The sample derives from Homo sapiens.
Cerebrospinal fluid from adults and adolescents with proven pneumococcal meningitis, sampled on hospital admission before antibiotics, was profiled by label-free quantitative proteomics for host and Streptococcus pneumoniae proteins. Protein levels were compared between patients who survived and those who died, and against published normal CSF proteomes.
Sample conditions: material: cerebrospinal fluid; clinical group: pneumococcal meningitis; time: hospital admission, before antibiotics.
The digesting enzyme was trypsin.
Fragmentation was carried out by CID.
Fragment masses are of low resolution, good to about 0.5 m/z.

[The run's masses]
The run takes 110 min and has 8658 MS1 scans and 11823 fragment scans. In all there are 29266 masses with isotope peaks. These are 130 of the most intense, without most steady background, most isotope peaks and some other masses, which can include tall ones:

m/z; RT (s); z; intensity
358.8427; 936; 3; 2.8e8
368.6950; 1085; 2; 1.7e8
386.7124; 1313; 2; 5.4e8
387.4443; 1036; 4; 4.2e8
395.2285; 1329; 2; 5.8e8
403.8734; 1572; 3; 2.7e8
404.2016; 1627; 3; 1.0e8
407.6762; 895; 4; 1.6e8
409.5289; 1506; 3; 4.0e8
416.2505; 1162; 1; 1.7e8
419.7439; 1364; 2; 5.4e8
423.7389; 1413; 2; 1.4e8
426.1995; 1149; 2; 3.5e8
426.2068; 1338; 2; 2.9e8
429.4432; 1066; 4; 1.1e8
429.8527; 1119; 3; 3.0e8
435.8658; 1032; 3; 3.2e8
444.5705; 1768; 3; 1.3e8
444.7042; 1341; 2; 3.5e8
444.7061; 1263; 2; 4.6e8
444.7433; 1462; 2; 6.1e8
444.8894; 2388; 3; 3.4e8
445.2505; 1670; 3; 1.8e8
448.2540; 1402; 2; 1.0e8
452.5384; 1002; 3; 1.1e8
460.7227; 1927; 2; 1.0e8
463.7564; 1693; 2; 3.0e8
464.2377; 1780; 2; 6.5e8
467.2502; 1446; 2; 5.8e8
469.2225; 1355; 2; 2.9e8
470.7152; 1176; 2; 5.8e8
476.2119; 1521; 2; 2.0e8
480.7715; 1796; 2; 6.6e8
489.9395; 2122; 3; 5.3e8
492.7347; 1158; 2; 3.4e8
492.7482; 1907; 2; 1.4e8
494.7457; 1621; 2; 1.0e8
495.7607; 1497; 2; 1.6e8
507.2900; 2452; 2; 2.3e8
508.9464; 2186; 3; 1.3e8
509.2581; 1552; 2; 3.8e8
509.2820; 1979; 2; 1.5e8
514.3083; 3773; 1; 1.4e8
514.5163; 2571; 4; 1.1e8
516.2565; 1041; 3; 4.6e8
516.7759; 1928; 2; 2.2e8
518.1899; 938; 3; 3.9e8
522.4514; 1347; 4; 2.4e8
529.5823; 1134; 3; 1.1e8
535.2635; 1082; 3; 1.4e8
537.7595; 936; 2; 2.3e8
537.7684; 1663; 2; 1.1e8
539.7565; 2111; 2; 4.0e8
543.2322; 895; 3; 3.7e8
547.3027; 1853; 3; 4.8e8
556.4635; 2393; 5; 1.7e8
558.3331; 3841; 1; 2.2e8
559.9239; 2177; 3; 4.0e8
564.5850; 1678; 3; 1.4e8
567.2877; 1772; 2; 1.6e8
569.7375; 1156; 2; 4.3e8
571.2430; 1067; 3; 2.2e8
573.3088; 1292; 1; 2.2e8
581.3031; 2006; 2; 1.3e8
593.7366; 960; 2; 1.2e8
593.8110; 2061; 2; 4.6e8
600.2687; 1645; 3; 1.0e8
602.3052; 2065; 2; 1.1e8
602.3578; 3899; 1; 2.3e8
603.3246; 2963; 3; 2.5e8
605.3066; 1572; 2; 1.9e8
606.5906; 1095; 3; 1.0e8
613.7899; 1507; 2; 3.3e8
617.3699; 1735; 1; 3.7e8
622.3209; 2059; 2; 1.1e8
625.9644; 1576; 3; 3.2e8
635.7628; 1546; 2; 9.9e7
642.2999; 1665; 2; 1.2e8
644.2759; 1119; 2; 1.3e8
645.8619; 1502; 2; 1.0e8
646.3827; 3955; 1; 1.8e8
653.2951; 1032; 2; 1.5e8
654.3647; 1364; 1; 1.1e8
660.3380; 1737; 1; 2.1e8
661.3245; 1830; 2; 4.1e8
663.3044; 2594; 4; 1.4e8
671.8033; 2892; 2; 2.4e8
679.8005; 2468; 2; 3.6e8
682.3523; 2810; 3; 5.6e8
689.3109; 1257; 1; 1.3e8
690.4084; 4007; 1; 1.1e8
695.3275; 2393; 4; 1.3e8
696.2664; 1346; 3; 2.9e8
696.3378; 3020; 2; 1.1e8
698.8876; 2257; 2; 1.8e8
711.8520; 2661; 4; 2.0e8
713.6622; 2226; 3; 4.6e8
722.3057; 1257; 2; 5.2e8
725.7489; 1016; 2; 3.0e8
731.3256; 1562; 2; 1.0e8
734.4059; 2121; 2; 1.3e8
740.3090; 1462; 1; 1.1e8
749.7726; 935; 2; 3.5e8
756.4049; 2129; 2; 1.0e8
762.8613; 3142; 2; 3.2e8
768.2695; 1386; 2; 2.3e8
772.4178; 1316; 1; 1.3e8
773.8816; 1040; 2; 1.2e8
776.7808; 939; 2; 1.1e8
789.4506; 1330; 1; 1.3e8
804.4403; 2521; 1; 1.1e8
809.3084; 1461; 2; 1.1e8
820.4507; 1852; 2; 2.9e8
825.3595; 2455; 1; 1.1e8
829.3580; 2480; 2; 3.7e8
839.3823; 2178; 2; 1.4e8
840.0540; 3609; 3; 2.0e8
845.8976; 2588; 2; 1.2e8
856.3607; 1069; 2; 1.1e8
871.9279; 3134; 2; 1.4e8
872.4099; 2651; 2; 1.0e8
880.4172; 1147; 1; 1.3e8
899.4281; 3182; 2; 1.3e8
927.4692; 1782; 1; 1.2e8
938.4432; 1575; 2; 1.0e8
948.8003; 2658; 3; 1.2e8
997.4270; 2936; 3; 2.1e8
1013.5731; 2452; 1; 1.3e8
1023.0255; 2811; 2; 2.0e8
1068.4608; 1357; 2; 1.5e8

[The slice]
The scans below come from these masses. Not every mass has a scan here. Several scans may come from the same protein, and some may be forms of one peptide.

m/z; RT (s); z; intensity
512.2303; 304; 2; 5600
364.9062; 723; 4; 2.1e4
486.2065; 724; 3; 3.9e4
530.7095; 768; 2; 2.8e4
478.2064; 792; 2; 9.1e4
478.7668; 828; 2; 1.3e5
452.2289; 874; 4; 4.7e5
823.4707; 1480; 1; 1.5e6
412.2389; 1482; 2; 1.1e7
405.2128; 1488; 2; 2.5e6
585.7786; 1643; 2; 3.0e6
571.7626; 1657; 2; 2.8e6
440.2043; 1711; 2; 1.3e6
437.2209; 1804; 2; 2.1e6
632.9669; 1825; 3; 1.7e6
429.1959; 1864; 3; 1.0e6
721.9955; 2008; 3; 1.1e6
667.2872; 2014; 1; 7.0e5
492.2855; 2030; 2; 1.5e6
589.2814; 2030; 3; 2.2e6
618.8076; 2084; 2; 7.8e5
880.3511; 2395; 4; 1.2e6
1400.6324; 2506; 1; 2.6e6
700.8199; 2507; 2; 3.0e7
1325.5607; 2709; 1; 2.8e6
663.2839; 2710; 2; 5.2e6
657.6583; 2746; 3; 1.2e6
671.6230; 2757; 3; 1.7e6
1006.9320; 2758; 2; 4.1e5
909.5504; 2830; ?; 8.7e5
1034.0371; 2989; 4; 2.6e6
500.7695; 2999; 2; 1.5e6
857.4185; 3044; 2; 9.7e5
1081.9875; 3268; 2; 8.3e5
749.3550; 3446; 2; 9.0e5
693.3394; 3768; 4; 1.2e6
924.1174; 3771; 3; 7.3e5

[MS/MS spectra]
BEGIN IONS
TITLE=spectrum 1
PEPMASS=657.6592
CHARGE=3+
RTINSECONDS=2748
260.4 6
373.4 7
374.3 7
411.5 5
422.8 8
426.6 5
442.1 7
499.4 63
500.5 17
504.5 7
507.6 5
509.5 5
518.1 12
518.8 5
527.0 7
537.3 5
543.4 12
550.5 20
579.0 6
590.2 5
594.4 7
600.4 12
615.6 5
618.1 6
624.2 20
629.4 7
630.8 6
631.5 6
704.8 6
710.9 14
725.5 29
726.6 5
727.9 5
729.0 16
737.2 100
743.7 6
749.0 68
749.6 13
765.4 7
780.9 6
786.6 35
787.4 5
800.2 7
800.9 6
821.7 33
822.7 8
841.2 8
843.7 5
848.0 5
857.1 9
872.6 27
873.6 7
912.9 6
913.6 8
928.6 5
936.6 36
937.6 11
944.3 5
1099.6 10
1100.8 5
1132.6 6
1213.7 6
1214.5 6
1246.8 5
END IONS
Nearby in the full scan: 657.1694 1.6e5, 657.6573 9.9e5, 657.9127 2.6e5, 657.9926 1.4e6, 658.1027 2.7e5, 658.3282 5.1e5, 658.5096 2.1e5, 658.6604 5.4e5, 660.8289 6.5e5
Matched peaks: 260.4 y2+; 373.4 y3+; 543.4 y5+; 821.7 y7+; 936.6 y8+; 1099.6 y9+; 550.5 y9++; 1246.8 y10+; 624.2 y10++; 737.2 y12++; 499.4 b5+; 725.5 b7+; 872.6 b8+; 800.2 b14++; 500.5 b5+ iso1; 726.6 b7+ iso1; 822.7 y7+ iso1; 873.6 b8+ iso1; 937.6 y8+ iso1
Best candidate: KEAGIPEFYDYDVALIK
Probability: 99%
Other possibilities: none found

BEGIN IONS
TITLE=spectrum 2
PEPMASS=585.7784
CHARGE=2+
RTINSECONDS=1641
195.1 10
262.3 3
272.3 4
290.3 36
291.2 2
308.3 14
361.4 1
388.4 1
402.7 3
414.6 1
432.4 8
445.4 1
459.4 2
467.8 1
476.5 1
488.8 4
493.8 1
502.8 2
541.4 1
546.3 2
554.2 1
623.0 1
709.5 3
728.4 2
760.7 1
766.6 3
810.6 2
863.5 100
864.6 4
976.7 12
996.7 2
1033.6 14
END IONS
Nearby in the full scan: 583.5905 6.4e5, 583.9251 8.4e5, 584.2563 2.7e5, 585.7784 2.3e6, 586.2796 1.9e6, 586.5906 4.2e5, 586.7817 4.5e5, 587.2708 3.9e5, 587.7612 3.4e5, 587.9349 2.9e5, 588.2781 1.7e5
Matched peaks: 361.4 y2+; 432.4 y3+; 709.5 y5+; 766.6 y6+; 863.5 y7+; 976.7 y8+; 488.8 y8++; 1033.6 y9+; 195.1 b2+; 308.3 b3+; 810.6 b8+; 996.7 b9+; 290.3 b3-H2O+; 864.6 y7+ iso1
Best candidate: HGLPGYNAWR
Probability: 99%
Other possibilities: none found

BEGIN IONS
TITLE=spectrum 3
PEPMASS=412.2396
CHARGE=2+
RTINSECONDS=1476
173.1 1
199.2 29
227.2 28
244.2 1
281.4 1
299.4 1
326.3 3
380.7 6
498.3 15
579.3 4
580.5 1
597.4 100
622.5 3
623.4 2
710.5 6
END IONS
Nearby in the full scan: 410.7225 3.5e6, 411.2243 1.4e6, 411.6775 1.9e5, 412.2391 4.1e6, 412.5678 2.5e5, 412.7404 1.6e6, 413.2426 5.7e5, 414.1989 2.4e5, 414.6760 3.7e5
Matched peaks: 498.3 y4+; 597.4 y5+; 710.5 y6+; 227.2 b2+; 326.3 b3+; 579.3 y5-H2O+; 199.2 a2+; 580.5 y5-H2O+ iso1
Best candidate: LLVSYTK
Probability: 98%
Other possibilities: none found

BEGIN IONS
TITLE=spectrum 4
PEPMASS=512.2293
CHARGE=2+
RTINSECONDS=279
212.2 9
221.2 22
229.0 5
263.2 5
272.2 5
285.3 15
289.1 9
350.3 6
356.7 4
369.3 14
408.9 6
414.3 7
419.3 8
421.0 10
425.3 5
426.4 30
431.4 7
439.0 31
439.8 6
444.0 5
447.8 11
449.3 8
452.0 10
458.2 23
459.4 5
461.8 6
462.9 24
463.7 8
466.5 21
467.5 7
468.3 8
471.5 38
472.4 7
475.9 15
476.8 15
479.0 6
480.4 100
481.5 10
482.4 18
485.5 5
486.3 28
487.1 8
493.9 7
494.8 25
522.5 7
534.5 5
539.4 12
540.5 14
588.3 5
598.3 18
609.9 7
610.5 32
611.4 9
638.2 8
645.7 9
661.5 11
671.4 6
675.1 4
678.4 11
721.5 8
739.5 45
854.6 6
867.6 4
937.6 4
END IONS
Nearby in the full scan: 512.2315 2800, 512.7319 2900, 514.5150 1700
Matched peaks: 426.4 y3+; 539.4 y4+; 610.5 y5+; 739.5 y6+; 439.0 y7++; 285.3 b2+; 414.3 b3+; 598.3 b5+; 272.2 y2-NH3+; 522.5 y4-NH3+; 721.5 y6-H2O+; 611.4 y5+ iso1
Best candidate: M(+15.99)HEALHNR
Probability: 99%
Other possibilities: none found

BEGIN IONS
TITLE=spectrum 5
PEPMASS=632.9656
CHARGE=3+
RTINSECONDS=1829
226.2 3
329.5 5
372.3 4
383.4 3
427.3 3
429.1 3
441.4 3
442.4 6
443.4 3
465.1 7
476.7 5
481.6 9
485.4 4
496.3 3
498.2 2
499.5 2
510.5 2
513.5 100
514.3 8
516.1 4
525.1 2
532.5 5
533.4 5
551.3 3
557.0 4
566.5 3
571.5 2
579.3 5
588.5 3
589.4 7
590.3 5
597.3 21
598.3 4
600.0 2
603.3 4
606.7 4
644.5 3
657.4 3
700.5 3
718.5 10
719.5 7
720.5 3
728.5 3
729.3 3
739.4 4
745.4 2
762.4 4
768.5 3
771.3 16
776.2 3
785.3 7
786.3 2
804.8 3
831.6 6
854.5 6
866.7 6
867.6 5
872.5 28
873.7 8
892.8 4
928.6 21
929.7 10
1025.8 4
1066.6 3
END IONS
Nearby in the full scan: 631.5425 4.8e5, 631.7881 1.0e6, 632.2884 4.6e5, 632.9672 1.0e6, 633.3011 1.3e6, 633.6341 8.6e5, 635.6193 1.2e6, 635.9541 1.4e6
Matched peaks: 442.4 y4+; 589.4 y5+; 718.5 y6+; 831.6 y7+; 928.6 y8+; 513.5 y9++; 771.3 y14++; 872.5 b8+; 485.4 b9++; 1066.6 b10+; 728.5 b13++; 854.5 b8-H2O+; 873.7 b8+ iso1; 929.7 y8+ iso1
Best candidate: IDKPSEDSPPLEM(+15.99)LGPR
Probability: 99%
Other possibilities: none found

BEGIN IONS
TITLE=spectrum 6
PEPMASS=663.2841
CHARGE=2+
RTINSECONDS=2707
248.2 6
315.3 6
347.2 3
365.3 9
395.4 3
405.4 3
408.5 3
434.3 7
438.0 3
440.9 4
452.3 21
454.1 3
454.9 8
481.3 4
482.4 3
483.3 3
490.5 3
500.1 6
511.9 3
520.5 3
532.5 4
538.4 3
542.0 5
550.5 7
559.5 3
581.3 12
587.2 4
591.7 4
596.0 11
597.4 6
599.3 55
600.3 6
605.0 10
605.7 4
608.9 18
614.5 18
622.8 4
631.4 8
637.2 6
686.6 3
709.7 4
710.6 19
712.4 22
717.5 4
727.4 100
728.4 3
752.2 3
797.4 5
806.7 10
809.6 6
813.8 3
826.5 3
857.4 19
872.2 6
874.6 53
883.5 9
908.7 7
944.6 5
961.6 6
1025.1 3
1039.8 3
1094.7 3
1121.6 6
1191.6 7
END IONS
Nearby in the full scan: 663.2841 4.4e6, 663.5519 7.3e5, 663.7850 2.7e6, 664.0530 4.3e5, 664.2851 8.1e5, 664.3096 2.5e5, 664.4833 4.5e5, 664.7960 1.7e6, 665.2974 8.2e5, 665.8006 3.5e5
Matched peaks: 365.3 y3+; 452.3 y4+; 599.3 y5+; 712.4 y6+; 826.5 y7+; 883.5 y8+; 315.3 b2+; 614.5 b5+; 727.4 b6+; 874.6 b7+; 961.6 b8+; 347.2 y3-H2O+; 434.3 y4-H2O+; 581.3 y5-H2O+; 597.4 b5-NH3+; 710.6 b6-NH3+; 857.4 b7-NH3+; 944.6 b8-NH3+; 1191.6 b10-NH3+; 600.3 y5+ iso1; 728.4 b6+ iso1
Best candidate: WQQGNIFSC(+57.02)SV
Probability: 99%
Other possibilities: none found

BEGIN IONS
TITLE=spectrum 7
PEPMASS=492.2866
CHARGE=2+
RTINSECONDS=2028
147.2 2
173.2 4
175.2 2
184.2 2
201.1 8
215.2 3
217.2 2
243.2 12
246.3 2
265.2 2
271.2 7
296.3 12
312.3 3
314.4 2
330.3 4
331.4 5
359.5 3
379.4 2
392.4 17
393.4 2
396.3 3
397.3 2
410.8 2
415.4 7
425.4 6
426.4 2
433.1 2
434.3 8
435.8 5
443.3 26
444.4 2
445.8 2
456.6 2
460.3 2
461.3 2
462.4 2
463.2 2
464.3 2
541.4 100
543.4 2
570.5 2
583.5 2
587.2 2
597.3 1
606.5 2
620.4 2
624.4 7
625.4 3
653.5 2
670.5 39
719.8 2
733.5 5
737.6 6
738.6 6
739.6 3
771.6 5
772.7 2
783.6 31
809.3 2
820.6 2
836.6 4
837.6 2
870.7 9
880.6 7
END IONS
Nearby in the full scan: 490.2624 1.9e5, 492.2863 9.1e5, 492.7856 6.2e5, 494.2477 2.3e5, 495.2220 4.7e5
Matched peaks: 175.2 y1+; 331.4 y3+; 541.4 y5+; 271.2 y5++; 670.5 y6+; 783.6 y7+; 392.4 y7++; 870.7 y8+; 443.3 b4+; 296.3 b3-H2O+; 425.4 b4-H2O+; 173.2 a2+; 415.4 a4+
Best candidate: LSIEPIGVR
Probability: 99%
Other possibilities: none found

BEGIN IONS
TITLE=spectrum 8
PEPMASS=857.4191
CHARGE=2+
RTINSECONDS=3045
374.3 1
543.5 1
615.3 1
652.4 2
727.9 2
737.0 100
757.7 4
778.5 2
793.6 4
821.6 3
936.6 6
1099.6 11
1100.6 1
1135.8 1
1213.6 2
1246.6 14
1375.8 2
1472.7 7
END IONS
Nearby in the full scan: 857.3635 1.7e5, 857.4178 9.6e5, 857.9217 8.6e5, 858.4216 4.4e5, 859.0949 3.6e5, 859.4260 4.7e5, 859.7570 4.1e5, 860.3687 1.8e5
Relative to scan 1, the neutral mass is about 257.13 Da lighter. Recurring here: that scan's y5+, y7+, y8+, y9+, y10+ and y12++. Shifted by that mass: that scan's b8+ to 615.3 (b6+ here).
Matched peaks: 543.5 y5+; 821.6 y7+; 936.6 y8+; 1099.6 y9+; 1246.6 y10+; 1472.7 y12+; 737.0 y12++; 793.6 y13++; 615.3 b6+; 778.5 b7+; 1100.6 y9+ iso1
Best candidate: AGIPEFYDYDVALIK
Probability: 99%
Other possibilities: none found

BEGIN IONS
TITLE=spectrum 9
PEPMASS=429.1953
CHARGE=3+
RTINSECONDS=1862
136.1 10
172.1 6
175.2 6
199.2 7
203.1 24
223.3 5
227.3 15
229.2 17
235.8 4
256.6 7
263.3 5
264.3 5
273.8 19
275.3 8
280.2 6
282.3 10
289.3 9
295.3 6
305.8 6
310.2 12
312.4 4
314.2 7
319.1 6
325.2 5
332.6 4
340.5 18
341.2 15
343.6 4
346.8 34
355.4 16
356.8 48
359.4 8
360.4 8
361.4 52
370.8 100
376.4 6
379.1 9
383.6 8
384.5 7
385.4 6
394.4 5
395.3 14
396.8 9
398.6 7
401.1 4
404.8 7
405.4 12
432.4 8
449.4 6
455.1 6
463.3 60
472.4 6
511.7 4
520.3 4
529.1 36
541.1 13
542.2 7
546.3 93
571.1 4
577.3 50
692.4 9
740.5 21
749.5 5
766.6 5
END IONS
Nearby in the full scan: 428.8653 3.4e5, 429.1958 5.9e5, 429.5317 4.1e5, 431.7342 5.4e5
Matched peaks: 175.2 y1+; 361.4 y2+; 546.3 y4+; 273.8 y4++; 355.4 y5++; 383.6 y6++; 310.2 b3+; 520.3 b5+; 577.3 b6+; 289.3 b6++; 740.5 b7+; 370.8 b7++; 463.3 b9++; 282.3 a3+; 136.1 immonium Y
Best candidate: DHGLPGYNAWR
Probability: 99%
Other possibilities: none found

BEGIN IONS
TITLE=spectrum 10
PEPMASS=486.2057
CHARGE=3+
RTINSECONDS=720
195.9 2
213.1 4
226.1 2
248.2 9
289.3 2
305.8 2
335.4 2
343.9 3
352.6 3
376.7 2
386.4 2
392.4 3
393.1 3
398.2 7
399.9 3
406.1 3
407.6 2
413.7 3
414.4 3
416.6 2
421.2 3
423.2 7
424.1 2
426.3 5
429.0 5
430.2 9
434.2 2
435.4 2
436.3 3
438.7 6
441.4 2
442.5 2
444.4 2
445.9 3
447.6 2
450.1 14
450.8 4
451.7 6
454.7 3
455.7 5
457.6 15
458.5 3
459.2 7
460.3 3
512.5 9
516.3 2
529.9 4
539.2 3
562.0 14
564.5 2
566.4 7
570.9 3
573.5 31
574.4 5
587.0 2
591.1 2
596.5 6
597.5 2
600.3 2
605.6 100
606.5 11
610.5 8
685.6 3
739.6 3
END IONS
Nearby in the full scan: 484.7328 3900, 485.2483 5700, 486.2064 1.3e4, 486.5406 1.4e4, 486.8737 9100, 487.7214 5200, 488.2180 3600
Against scan 4, the neutral mass is about 433.15 Da heavier. Recurring here: scan 4's y3+, y5+ and y6+.
Matched peaks: 289.3 y2+; 426.3 y3+; 610.5 y5+; 739.6 y6+; 512.5 y8++; 562.0 y9++; 605.6 y10++; 457.6 y11+++; 248.2 b2+; 430.2 y7-H2O++ or y7-NH3++
Best candidate: SC(+57.02)SVM(+15.99)HEALHNR
Probability: 99%
Other possibilities: none found

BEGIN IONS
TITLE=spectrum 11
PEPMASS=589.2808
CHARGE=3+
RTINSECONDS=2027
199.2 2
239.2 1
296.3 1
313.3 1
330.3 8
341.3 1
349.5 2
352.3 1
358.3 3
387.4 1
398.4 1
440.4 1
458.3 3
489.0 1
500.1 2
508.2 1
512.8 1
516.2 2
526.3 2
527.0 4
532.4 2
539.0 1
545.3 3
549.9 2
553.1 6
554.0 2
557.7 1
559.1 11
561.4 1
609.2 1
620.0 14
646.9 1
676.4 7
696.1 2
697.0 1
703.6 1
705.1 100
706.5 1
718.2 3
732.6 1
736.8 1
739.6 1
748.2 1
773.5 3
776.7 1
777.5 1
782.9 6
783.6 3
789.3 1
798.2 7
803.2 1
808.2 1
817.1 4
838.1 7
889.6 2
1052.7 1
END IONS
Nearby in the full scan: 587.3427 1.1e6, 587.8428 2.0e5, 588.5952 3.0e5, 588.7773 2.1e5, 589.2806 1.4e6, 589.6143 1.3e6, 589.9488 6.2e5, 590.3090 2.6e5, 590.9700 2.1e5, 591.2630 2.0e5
Matched peaks: 527.0 y9++; 620.0 y11++; 676.4 y12++; 705.1 y13++; 798.2 y14++; 358.3 b2+; 330.3 a2+
Best candidate: (+57.02)-NWGLSVYADKPETTK
Probability: 80%
Other possibilities: none found

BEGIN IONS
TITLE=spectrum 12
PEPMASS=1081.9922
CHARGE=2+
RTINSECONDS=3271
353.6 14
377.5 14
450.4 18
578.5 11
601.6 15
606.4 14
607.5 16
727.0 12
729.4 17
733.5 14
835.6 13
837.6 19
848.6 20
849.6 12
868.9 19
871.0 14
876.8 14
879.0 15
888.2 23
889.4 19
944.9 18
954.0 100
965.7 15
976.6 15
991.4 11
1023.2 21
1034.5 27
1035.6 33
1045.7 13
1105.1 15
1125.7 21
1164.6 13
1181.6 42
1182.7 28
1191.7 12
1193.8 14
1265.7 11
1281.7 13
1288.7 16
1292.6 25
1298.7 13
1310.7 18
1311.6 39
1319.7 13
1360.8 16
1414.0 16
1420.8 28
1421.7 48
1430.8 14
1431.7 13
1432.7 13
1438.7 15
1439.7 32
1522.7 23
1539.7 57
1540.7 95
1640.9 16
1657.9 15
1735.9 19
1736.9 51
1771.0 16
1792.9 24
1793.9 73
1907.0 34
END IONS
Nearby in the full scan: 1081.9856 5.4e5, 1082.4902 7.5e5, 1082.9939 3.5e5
Matched peaks: 733.5 y6+; 1034.5 y8+; 1181.6 y9+; 1310.7 y10+; 1438.7 y11+; 1539.7 y12+; 1735.9 y14+; 1792.9 y15+; 1430.8 b12+; 1657.9 b14+; 1164.6 y9-NH3+; 1292.6 y10-H2O+; 1420.8 y11-H2O+; 1421.7 y11-NH3+; 1522.7 y12-NH3+; 888.2 y15-H2O++; 606.4 b6-H2O+; 607.5 b6-NH3+; 835.6 b8-H2O+; 1298.7 b11-NH3+; 1640.9 b14-NH3+; 1182.7 y9+ iso1; 1431.7 b12+ iso1
Best candidate: EQLGPVTQEFWDNLEKET
Probability: 99%
Other possibilities: none found

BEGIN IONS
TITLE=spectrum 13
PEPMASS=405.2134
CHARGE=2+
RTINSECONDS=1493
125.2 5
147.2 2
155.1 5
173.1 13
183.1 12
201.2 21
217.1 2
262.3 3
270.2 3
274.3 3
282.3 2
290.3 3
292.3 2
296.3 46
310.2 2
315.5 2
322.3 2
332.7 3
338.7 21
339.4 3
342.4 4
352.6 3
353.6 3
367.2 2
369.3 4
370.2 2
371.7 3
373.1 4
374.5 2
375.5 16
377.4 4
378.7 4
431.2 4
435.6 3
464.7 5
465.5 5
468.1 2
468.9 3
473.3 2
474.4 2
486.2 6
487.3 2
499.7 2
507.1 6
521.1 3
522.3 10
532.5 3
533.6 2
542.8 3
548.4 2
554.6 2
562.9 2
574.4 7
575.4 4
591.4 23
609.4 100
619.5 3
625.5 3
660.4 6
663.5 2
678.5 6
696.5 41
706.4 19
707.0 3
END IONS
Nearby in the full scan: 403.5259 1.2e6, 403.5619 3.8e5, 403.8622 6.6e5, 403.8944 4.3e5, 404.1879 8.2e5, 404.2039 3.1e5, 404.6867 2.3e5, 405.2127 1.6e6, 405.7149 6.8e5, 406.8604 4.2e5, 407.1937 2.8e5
Matched peaks: 147.2 y1+; 375.5 y3+; 522.3 y4+; 609.4 y5+; 696.5 y6+; 201.2 b2+; 548.4 b5+; 663.5 b6+; 591.4 y5-H2O+; 296.3 y5-H2O++; 678.5 y6-H2O+; 183.1 b2-H2O+; 270.2 b3-H2O+; 173.1 a2+
Best candidate: LSSFIDK
Probability: 99%
Other possibilities: none found

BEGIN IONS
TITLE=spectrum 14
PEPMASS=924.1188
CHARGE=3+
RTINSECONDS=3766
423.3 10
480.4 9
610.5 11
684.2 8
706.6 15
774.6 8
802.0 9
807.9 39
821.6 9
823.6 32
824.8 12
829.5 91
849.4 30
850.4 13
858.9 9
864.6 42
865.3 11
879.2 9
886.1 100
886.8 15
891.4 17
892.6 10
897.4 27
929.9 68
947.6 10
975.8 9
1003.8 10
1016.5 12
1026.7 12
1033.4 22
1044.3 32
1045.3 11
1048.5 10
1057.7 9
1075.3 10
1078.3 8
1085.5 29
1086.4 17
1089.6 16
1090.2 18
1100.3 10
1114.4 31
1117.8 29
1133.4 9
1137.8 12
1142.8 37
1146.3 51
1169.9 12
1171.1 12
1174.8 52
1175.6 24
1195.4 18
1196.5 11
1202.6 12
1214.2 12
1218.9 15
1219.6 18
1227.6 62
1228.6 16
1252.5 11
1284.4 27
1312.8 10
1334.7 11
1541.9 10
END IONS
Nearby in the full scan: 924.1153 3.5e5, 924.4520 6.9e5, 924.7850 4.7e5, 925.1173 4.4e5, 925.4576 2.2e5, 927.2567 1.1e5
Matched peaks: 480.4 y4+; 706.6 y6+; 821.6 y7+; 1219.6 y10+; 610.5 y10++; 1334.7 y11+; 929.9 y16++; 1044.3 y19++; 1117.8 y20++; 1174.8 y21++; 829.5 y22+++; 886.1 y24+++; 423.3 b4+; 684.2 b6+; 897.4 b17++; 975.8 b18++; 1033.4 b19++; 1089.6 b20++; 1146.3 b21++; 1227.6 b22++; 1284.4 b23++; 1312.8 b24++; 1202.6 y10-NH3+
Best candidate: DGLHNM(+15.99)GGDPITVIDEIRDLLYIGK
Probability: 99%
Other possibilities: none found

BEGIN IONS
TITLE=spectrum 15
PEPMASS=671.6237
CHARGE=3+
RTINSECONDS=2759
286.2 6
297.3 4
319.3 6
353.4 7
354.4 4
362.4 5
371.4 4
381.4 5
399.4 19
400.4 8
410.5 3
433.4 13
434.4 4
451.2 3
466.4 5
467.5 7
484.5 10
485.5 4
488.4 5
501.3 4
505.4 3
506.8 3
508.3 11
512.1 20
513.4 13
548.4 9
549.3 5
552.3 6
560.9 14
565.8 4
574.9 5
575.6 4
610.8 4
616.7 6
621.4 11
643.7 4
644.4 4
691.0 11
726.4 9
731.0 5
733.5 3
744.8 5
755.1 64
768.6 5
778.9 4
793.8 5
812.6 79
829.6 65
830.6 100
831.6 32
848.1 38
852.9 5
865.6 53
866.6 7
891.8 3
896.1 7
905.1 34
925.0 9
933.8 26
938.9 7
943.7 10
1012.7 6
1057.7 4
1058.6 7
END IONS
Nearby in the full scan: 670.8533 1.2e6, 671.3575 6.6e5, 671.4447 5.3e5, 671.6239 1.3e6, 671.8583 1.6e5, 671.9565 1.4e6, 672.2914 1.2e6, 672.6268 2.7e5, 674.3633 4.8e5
Matched peaks: 508.3 y4+; 621.4 y5+; 768.6 y6+; 865.6 y7+; 1012.7 y8+; 691.0 y11++; 726.4 y12++; 755.1 y13++; 812.6 y14++; 848.1 y15++; 905.1 y16++; 933.8 y17++; 319.3 b3+; 505.4 b5+; 501.3 b10++; 574.9 b11++; 866.6 y7+ iso1
Best candidate: FGNADGAAC(+57.02)HFPFIFEGR
Probability: 99%
Other possibilities: none found

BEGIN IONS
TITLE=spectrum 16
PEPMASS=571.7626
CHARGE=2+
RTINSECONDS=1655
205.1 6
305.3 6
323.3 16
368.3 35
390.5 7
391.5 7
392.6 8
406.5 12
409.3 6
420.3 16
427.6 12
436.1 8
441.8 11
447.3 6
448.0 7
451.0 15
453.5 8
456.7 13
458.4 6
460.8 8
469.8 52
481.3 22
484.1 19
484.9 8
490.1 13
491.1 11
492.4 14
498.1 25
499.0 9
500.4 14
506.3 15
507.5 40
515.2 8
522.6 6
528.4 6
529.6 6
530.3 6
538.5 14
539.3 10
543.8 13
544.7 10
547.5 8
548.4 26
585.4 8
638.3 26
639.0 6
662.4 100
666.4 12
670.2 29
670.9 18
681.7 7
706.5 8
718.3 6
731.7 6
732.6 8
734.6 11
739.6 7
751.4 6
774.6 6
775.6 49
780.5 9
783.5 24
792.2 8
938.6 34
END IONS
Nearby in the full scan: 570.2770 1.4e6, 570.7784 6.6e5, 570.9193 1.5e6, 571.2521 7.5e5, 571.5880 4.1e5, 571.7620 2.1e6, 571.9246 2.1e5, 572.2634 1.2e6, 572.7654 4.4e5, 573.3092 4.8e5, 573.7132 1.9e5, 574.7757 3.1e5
Matched peaks: 305.3 y3+; 420.3 y4+; 548.4 y6+; 662.4 y7+; 775.6 y8+; 938.6 y9+; 469.8 y9++; 205.1 b2+; 368.3 b3+; 481.3 b4+; 530.3 y6-H2O+; 706.5 b7-NH3+
Best candidate: GFYLNGADSAK
Probability: 99%
Other possibilities: none found

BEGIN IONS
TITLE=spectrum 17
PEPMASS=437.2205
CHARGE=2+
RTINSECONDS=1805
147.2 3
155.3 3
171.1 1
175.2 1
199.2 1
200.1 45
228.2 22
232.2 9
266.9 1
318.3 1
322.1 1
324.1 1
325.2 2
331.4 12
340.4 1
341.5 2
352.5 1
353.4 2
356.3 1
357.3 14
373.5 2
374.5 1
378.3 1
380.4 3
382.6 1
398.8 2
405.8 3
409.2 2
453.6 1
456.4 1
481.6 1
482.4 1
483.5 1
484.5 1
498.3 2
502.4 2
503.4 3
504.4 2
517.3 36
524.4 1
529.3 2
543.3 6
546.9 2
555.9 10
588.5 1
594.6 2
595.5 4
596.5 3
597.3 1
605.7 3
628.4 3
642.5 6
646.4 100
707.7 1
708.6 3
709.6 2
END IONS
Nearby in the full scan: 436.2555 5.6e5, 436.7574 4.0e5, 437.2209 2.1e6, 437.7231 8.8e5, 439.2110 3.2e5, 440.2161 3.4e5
Matched peaks: 232.2 y2+; 331.4 y3+; 517.3 y4+; 646.4 y5+; 380.4 y6++; 228.2 b2+; 357.3 b3+; 543.3 b4+; 642.5 b5+; 628.4 y5-H2O+; 200.1 a2+
Best candidate: (+57.02)-GLEWVGR
Probability: 75%
Other possibilities: none found

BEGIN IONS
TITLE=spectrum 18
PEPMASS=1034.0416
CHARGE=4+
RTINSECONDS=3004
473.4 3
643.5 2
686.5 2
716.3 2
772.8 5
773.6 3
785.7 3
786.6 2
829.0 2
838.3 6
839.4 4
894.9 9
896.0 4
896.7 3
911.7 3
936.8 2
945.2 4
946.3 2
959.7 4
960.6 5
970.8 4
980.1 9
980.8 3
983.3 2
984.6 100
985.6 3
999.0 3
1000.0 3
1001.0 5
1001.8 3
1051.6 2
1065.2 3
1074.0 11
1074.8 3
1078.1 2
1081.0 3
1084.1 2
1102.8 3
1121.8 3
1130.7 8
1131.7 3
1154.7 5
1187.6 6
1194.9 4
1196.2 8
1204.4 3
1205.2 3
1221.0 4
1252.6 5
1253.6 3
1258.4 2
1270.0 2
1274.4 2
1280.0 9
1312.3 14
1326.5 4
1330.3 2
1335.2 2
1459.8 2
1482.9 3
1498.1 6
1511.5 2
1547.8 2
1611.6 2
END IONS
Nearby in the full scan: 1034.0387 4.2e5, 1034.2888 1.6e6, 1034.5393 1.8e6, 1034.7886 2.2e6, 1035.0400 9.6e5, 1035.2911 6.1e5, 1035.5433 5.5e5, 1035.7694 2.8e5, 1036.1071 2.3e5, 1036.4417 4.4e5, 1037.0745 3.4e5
Matched peaks: 894.9 y17++
Best candidate: ELHINLIPNKQDQTLTIVDTGIGM(+15.99)TKADLINNLGTIAK at M+1
Probability: 40%
Other possibilities: none found

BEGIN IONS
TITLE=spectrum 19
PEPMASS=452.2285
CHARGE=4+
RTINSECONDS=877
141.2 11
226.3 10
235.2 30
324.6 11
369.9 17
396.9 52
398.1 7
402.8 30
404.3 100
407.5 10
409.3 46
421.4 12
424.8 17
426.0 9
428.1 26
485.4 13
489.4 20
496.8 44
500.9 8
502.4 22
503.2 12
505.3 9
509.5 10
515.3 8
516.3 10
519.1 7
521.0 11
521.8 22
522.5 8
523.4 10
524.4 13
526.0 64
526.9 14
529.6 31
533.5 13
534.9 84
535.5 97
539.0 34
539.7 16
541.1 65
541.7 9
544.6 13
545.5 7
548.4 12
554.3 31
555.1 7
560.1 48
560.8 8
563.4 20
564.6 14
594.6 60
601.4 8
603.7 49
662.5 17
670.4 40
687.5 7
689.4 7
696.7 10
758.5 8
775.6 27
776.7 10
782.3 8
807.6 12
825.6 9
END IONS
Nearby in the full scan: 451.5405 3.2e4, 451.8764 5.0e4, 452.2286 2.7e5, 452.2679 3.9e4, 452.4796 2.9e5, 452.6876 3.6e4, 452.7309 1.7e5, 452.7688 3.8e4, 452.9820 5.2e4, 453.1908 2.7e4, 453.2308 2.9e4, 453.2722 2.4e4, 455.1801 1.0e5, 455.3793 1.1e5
Matched peaks: 534.9 y8++; 603.7 y9++; 402.8 y9+++; 696.7 y11++; 541.1 y13+++; 502.4 b4+; 601.4 b5+; 369.9 b6++; 554.3 b13+++; 226.3 y2-H2O+; 687.5 y11-H2O++
Best candidate: (+57.02)-KDNSVHWERPQKPK
Probability: 25%
Other possibilities: KD(+57.02)NSVHWERPQKPK, probability 10%; K(+57.02)DNSVHWERPQKPK, probability 5%

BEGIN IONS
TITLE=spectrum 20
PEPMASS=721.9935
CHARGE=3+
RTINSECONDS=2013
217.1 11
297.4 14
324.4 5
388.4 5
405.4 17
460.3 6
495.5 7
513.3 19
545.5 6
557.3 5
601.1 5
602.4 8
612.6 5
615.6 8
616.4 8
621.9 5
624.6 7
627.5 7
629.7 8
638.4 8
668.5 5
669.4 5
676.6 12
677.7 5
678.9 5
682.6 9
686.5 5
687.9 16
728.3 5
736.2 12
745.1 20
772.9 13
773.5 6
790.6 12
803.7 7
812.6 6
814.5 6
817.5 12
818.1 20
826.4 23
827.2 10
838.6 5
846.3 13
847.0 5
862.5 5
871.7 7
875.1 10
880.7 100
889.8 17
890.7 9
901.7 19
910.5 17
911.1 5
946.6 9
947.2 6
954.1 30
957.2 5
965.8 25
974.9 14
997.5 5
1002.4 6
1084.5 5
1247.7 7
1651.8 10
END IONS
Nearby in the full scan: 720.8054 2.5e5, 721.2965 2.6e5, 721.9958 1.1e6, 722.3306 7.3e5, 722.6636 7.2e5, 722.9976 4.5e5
Matched peaks: 217.1 y2+; 513.3 y5+; 676.6 y6+; 790.6 y7+; 889.8 y8+; 880.7 y16++; 954.1 y17++; 405.4 b3+; 638.4 b11++; 687.9 b12++; 745.1 b13++; 1651.8 b14+; 826.4 b14++; 875.1 b15++; 910.5 b16++; 974.9 b17++; 682.6 b18+++; 495.5 y5-H2O+; 773.5 y7-NH3+; 629.7 b11-H2O++; 736.2 b13-H2O++; 817.5 b14-H2O++; 901.7 b16-H2O++; 965.8 b17-H2O++; 814.5 a7+; 677.7 y6+ iso1; 890.7 y8+ iso1
Best candidate: C(+57.02)PFPSRPDNGFVNYPAKPT
Probability: 99%
Other possibilities: none found

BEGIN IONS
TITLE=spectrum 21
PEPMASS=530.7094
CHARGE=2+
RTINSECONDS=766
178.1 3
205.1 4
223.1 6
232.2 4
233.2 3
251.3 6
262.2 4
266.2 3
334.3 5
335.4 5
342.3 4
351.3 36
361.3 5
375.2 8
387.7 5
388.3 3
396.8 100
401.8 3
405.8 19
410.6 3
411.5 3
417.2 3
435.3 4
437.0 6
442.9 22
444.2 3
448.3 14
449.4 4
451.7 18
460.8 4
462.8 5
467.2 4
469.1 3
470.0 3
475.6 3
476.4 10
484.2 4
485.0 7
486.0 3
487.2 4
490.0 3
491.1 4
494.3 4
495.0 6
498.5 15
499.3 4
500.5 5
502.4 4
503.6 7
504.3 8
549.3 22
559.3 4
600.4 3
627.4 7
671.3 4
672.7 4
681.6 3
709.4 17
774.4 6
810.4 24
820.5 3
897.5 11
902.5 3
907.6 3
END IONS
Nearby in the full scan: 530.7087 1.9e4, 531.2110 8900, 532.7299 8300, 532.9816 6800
Matched peaks: 232.2 y2+; 361.3 y3+; 448.3 y4+; 549.3 y5+; 709.4 y6+; 810.4 y7+; 405.8 y7++; 897.5 y8+; 251.3 b2+; 396.8 y7-H2O++; 334.3 b3-H2O+; 494.3 b4-H2O+; 223.1 a2+
Best candidate: YSTC(+57.02)TSEGR
Probability: 99%
Other possibilities: none found

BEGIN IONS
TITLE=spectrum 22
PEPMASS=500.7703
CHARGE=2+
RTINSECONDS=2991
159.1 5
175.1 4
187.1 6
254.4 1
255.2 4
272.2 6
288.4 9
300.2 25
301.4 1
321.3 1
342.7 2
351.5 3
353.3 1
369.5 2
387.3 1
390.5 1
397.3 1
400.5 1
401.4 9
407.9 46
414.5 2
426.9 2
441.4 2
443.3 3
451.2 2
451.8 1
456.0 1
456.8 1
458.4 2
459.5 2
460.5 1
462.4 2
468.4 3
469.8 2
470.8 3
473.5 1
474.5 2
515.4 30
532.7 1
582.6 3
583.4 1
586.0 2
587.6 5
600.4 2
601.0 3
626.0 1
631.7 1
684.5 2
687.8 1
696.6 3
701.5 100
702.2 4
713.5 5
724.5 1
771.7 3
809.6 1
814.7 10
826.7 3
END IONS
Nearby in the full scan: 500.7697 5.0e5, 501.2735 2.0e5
Matched peaks: 175.1 y1+; 288.4 y2+; 401.4 y3+; 515.4 y4+; 701.5 y5+; 351.5 y5++; 814.7 y6+; 407.9 y6++; 443.3 y7++; 187.1 b2+; 300.2 b3+; 713.5 b6+; 468.4 b4-H2O+; 696.6 b6-NH3+; 272.2 a3+; 458.4 a4+
Best candidate: DAIWNLLR
Probability: 99%
Other possibilities: none found

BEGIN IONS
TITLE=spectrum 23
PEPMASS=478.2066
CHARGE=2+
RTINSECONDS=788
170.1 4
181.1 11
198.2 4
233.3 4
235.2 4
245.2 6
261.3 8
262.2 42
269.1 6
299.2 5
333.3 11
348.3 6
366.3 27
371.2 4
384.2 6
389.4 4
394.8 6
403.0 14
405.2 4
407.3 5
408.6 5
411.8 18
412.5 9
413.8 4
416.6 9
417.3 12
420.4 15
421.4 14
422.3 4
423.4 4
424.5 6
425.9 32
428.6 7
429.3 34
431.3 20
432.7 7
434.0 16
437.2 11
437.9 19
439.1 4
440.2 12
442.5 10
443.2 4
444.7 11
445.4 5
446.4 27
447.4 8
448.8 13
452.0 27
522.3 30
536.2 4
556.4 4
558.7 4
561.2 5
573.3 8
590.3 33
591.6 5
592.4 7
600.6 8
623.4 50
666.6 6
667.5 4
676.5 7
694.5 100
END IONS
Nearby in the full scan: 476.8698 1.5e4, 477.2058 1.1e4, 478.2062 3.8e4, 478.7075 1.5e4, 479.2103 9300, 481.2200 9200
Matched peaks: 269.1 y2+; 366.3 y3+; 522.3 y4+; 623.4 y5+; 694.5 y6+; 262.2 b2+; 333.3 b3+; 590.3 b5+; 425.9 b7++; 676.5 y6-H2O+; 573.3 b5-NH3+
Best candidate: NM(+15.99)ATRPYS
Probability: 99%
Other possibilities: none found

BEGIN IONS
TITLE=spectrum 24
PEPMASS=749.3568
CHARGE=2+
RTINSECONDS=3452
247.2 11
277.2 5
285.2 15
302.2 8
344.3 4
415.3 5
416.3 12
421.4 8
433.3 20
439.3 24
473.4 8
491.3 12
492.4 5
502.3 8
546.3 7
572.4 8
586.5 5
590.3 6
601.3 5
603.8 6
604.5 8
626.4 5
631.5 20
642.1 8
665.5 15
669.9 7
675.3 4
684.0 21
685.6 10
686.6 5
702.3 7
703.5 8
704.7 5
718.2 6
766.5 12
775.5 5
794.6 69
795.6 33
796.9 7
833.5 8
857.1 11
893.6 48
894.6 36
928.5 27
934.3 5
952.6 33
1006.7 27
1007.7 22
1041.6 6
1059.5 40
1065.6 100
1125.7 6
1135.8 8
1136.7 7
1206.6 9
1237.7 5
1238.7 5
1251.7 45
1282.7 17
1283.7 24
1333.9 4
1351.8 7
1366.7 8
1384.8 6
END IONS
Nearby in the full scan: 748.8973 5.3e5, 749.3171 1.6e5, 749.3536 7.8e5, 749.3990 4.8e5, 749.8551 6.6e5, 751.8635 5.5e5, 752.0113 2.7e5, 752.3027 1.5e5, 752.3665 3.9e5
Matched peaks: 247.2 y2+; 433.3 y3+; 546.3 y4+; 833.5 y6+; 1059.5 y8+; 1206.6 y9+; 439.3 b3+; 665.5 b5+; 766.5 b6+; 952.6 b7+; 1065.6 b8+; 1251.7 b9+; 1366.7 b10+; 684.0 b10++; 415.3 y3-H2O+; 416.3 y3-NH3+; 1041.6 y8-H2O+; 1351.8 y10-H2O+; 421.4 b3-H2O+
Best candidate: KYFPETWIWDL
Probability: 99%
Other possibilities: none found

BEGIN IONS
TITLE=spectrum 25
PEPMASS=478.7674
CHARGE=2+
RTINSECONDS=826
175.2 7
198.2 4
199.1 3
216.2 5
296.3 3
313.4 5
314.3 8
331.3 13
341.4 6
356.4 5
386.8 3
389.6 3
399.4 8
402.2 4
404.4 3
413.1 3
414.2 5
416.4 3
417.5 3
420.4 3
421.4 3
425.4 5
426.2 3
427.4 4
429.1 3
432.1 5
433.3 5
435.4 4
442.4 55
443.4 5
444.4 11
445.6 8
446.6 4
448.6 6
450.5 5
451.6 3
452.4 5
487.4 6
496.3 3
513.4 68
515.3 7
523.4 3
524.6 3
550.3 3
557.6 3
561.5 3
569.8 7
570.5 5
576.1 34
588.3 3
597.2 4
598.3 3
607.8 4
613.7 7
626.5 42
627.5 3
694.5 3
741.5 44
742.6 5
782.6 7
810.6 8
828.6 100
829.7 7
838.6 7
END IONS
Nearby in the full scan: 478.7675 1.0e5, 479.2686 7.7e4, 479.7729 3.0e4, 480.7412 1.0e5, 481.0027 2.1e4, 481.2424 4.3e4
Matched peaks: 175.2 y1+; 442.4 y4+; 513.4 y5+; 626.5 y6+; 741.5 y7+; 828.6 y8+; 216.2 b2+; 331.3 b3+; 444.4 b4+; 515.3 b5+; 782.6 b8+; 425.4 y4-NH3+; 496.3 y5-NH3+; 810.6 y8-H2O+; 198.2 b2-H2O+; 427.4 b4-NH3+; 694.5 b7-NH3+; 416.4 a4+; 443.4 y4+ iso1; 627.5 y6+ iso1; 742.6 y7+ iso1; 829.7 y8+ iso1
Best candidate: KSDIAPVAR
Probability: 99%
Other possibilities: none found

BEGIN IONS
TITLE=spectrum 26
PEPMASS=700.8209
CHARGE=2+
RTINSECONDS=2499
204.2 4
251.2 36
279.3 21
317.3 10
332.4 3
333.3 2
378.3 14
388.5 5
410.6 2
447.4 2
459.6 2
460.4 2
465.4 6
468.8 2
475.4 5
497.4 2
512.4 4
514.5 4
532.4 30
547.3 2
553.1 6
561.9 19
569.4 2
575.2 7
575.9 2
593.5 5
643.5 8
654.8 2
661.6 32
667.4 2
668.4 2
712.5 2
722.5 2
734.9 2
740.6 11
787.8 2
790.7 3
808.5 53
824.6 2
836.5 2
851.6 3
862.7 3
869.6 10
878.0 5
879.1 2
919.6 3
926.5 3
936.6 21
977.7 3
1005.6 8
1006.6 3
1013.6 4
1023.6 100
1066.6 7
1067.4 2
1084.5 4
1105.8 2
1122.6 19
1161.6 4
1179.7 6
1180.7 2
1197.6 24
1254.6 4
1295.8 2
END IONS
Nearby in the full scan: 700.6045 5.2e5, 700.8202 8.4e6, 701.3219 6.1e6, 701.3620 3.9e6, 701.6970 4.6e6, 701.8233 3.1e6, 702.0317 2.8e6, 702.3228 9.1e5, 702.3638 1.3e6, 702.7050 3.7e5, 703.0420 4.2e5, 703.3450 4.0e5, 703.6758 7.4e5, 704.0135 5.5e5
Matched peaks: 204.2 y2+; 317.3 y3+; 388.5 y4+; 475.4 y5+; 532.4 y6+; 661.6 y7+; 808.5 y8+; 936.6 y9+; 1023.6 y10+; 512.4 y10++; 1122.6 y11+; 561.9 y11++; 279.3 b2+; 378.3 b3+; 465.4 b4+; 593.5 b5+; 740.6 b6+; 869.6 b7+; 926.5 b8+; 1013.6 b9+; 1084.5 b10+; 1197.6 b11+; 1254.6 b12+; 514.5 y6-H2O+; 790.7 y8-H2O+; 919.6 y9-NH3+; 1005.6 y10-H2O+; 851.6 b7-H2O+; 1066.6 b10-H2O+; 1179.7 b11-H2O+; 251.2 a2+; 643.5 y12++ or y7-H2O+
Best candidate: DYVSQFEGSALGK
Probability: 99%
Other possibilities: none found

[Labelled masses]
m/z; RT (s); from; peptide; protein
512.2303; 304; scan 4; M(+15.99)HEALHNR; IGHG3
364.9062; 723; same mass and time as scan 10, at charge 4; SC(+57.02)SVM(+15.99)HEALHNR; IGHG3
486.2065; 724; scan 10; SC(+57.02)SVM(+15.99)HEALHNR; IGHG3
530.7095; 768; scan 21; YSTC(+57.02)TSEGR; MMP9
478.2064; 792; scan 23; NM(+15.99)ATRPYS; CP
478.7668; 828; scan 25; KSDIAPVAR; A2M
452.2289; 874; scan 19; (+57.02)-KDNSVHWERPQKPK (only a guess); A2M, if the peptide is right
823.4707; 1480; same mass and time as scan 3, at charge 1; LLVSYTK; GC
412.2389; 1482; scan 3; LLVSYTK; GC
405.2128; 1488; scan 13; LSSFIDK; GC
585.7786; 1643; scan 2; HGLPGYNAWR; MPO (or a close relative)
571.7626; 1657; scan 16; GFYLNGADSAK; APOH
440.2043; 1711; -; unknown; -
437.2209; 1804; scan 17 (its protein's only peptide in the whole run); (+57.02)-GLEWVGR (uncertain); IGHV3-72 (or a close relative), if the peptide is right (rests on one peptide)
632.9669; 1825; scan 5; IDKPSEDSPPLEM(+15.99)LGPR; ITIH1
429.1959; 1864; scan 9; DHGLPGYNAWR; MPO (or a close relative)
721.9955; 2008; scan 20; C(+57.02)PFPSRPDNGFVNYPAKPT; APOH
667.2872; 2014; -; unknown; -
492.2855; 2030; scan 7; LSIEPIGVR; CP
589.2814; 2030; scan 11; (+57.02)-NWGLSVYADKPETTK (uncertain); ORM1, if the peptide is right
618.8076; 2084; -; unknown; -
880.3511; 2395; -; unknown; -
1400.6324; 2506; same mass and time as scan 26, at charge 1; DYVSQFEGSALGK; APOA1
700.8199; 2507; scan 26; DYVSQFEGSALGK; APOA1
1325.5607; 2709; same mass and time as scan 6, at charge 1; WQQGNIFSC(+57.02)SV; IGHG3
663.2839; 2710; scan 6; WQQGNIFSC(+57.02)SV; IGHG3
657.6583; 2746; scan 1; KEAGIPEFYDYDVALIK; CFB
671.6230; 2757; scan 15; FGNADGAAC(+57.02)HFPFIFEGR; MMP9
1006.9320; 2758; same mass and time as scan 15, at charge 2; FGNADGAAC(+57.02)HFPFIFEGR; MMP9
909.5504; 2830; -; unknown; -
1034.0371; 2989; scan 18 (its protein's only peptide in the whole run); ELHINLIPNKQDQTLTIVDTGIGM(+15.99)TKADLINNLGTIAK at M+1 (only a guess); HSP90AA2P, if the peptide is right (rests on one peptide)
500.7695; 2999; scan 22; DAIWNLLR; LTF
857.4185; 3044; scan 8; AGIPEFYDYDVALIK; CFB
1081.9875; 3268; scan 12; EQLGPVTQEFWDNLEKET; APOA1
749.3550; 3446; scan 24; KYFPETWIWDL; A2M
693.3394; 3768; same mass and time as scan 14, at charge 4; DGLHNM(+15.99)GGDPITVIDEIRDLLYIGK; CFB
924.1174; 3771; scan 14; DGLHNM(+15.99)GGDPITVIDEIRDLLYIGK; CFB

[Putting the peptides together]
- Scans 1, 8 and 14: 3 peptides of Complement factor B (CFB, P00751). These scans cover residues 389-413 and 565-581 of its 764 residues.
- Scans 2 and 9: 2 peptides of Myeloperoxidase (MPO, P05164). These scans cover residues 593-603 of its 745 residues. Each could also come from a close relative.
- Scans 3 and 13: 2 peptides of Vitamin D-binding protein (GC, P02774). These scans cover residues 174-180 and 396-402 of its 474 residues.
- Scans 4, 6 and 10: 3 peptides of Immunoglobulin heavy constant gamma 3 (IGHG3, P01860). These scans cover residues 347-365 of its 446 residues.
- Scans 7 and 23: 2 peptides of Ceruloplasmin (CP, P00450). These scans cover residues 473-481 and 826-833 of its 1065 residues.
- Scans 12 and 26: 2 peptides of Apolipoprotein A-I (APOA1, P02647). These scans cover residues 52-64 and 86-103 of its 267 residues.
- Scans 15 and 21: 2 peptides of Matrix metalloproteinase-9 (MMP9, P14780). These scans cover residues 222-239 and 358-366 of its 707 residues.
- Scans 16 and 20: 2 peptides of Beta-2-glycoprotein 1 (APOH, P02749). These scans cover residues 113-123 and 205-223 of its 345 residues.
- Scans 24 and 25: 2 peptides of Alpha-2-macroglobulin (A2M, P01023). These scans cover residues 531-539 and 733-743 of its 1474 residues. Scan 19 may belong here too.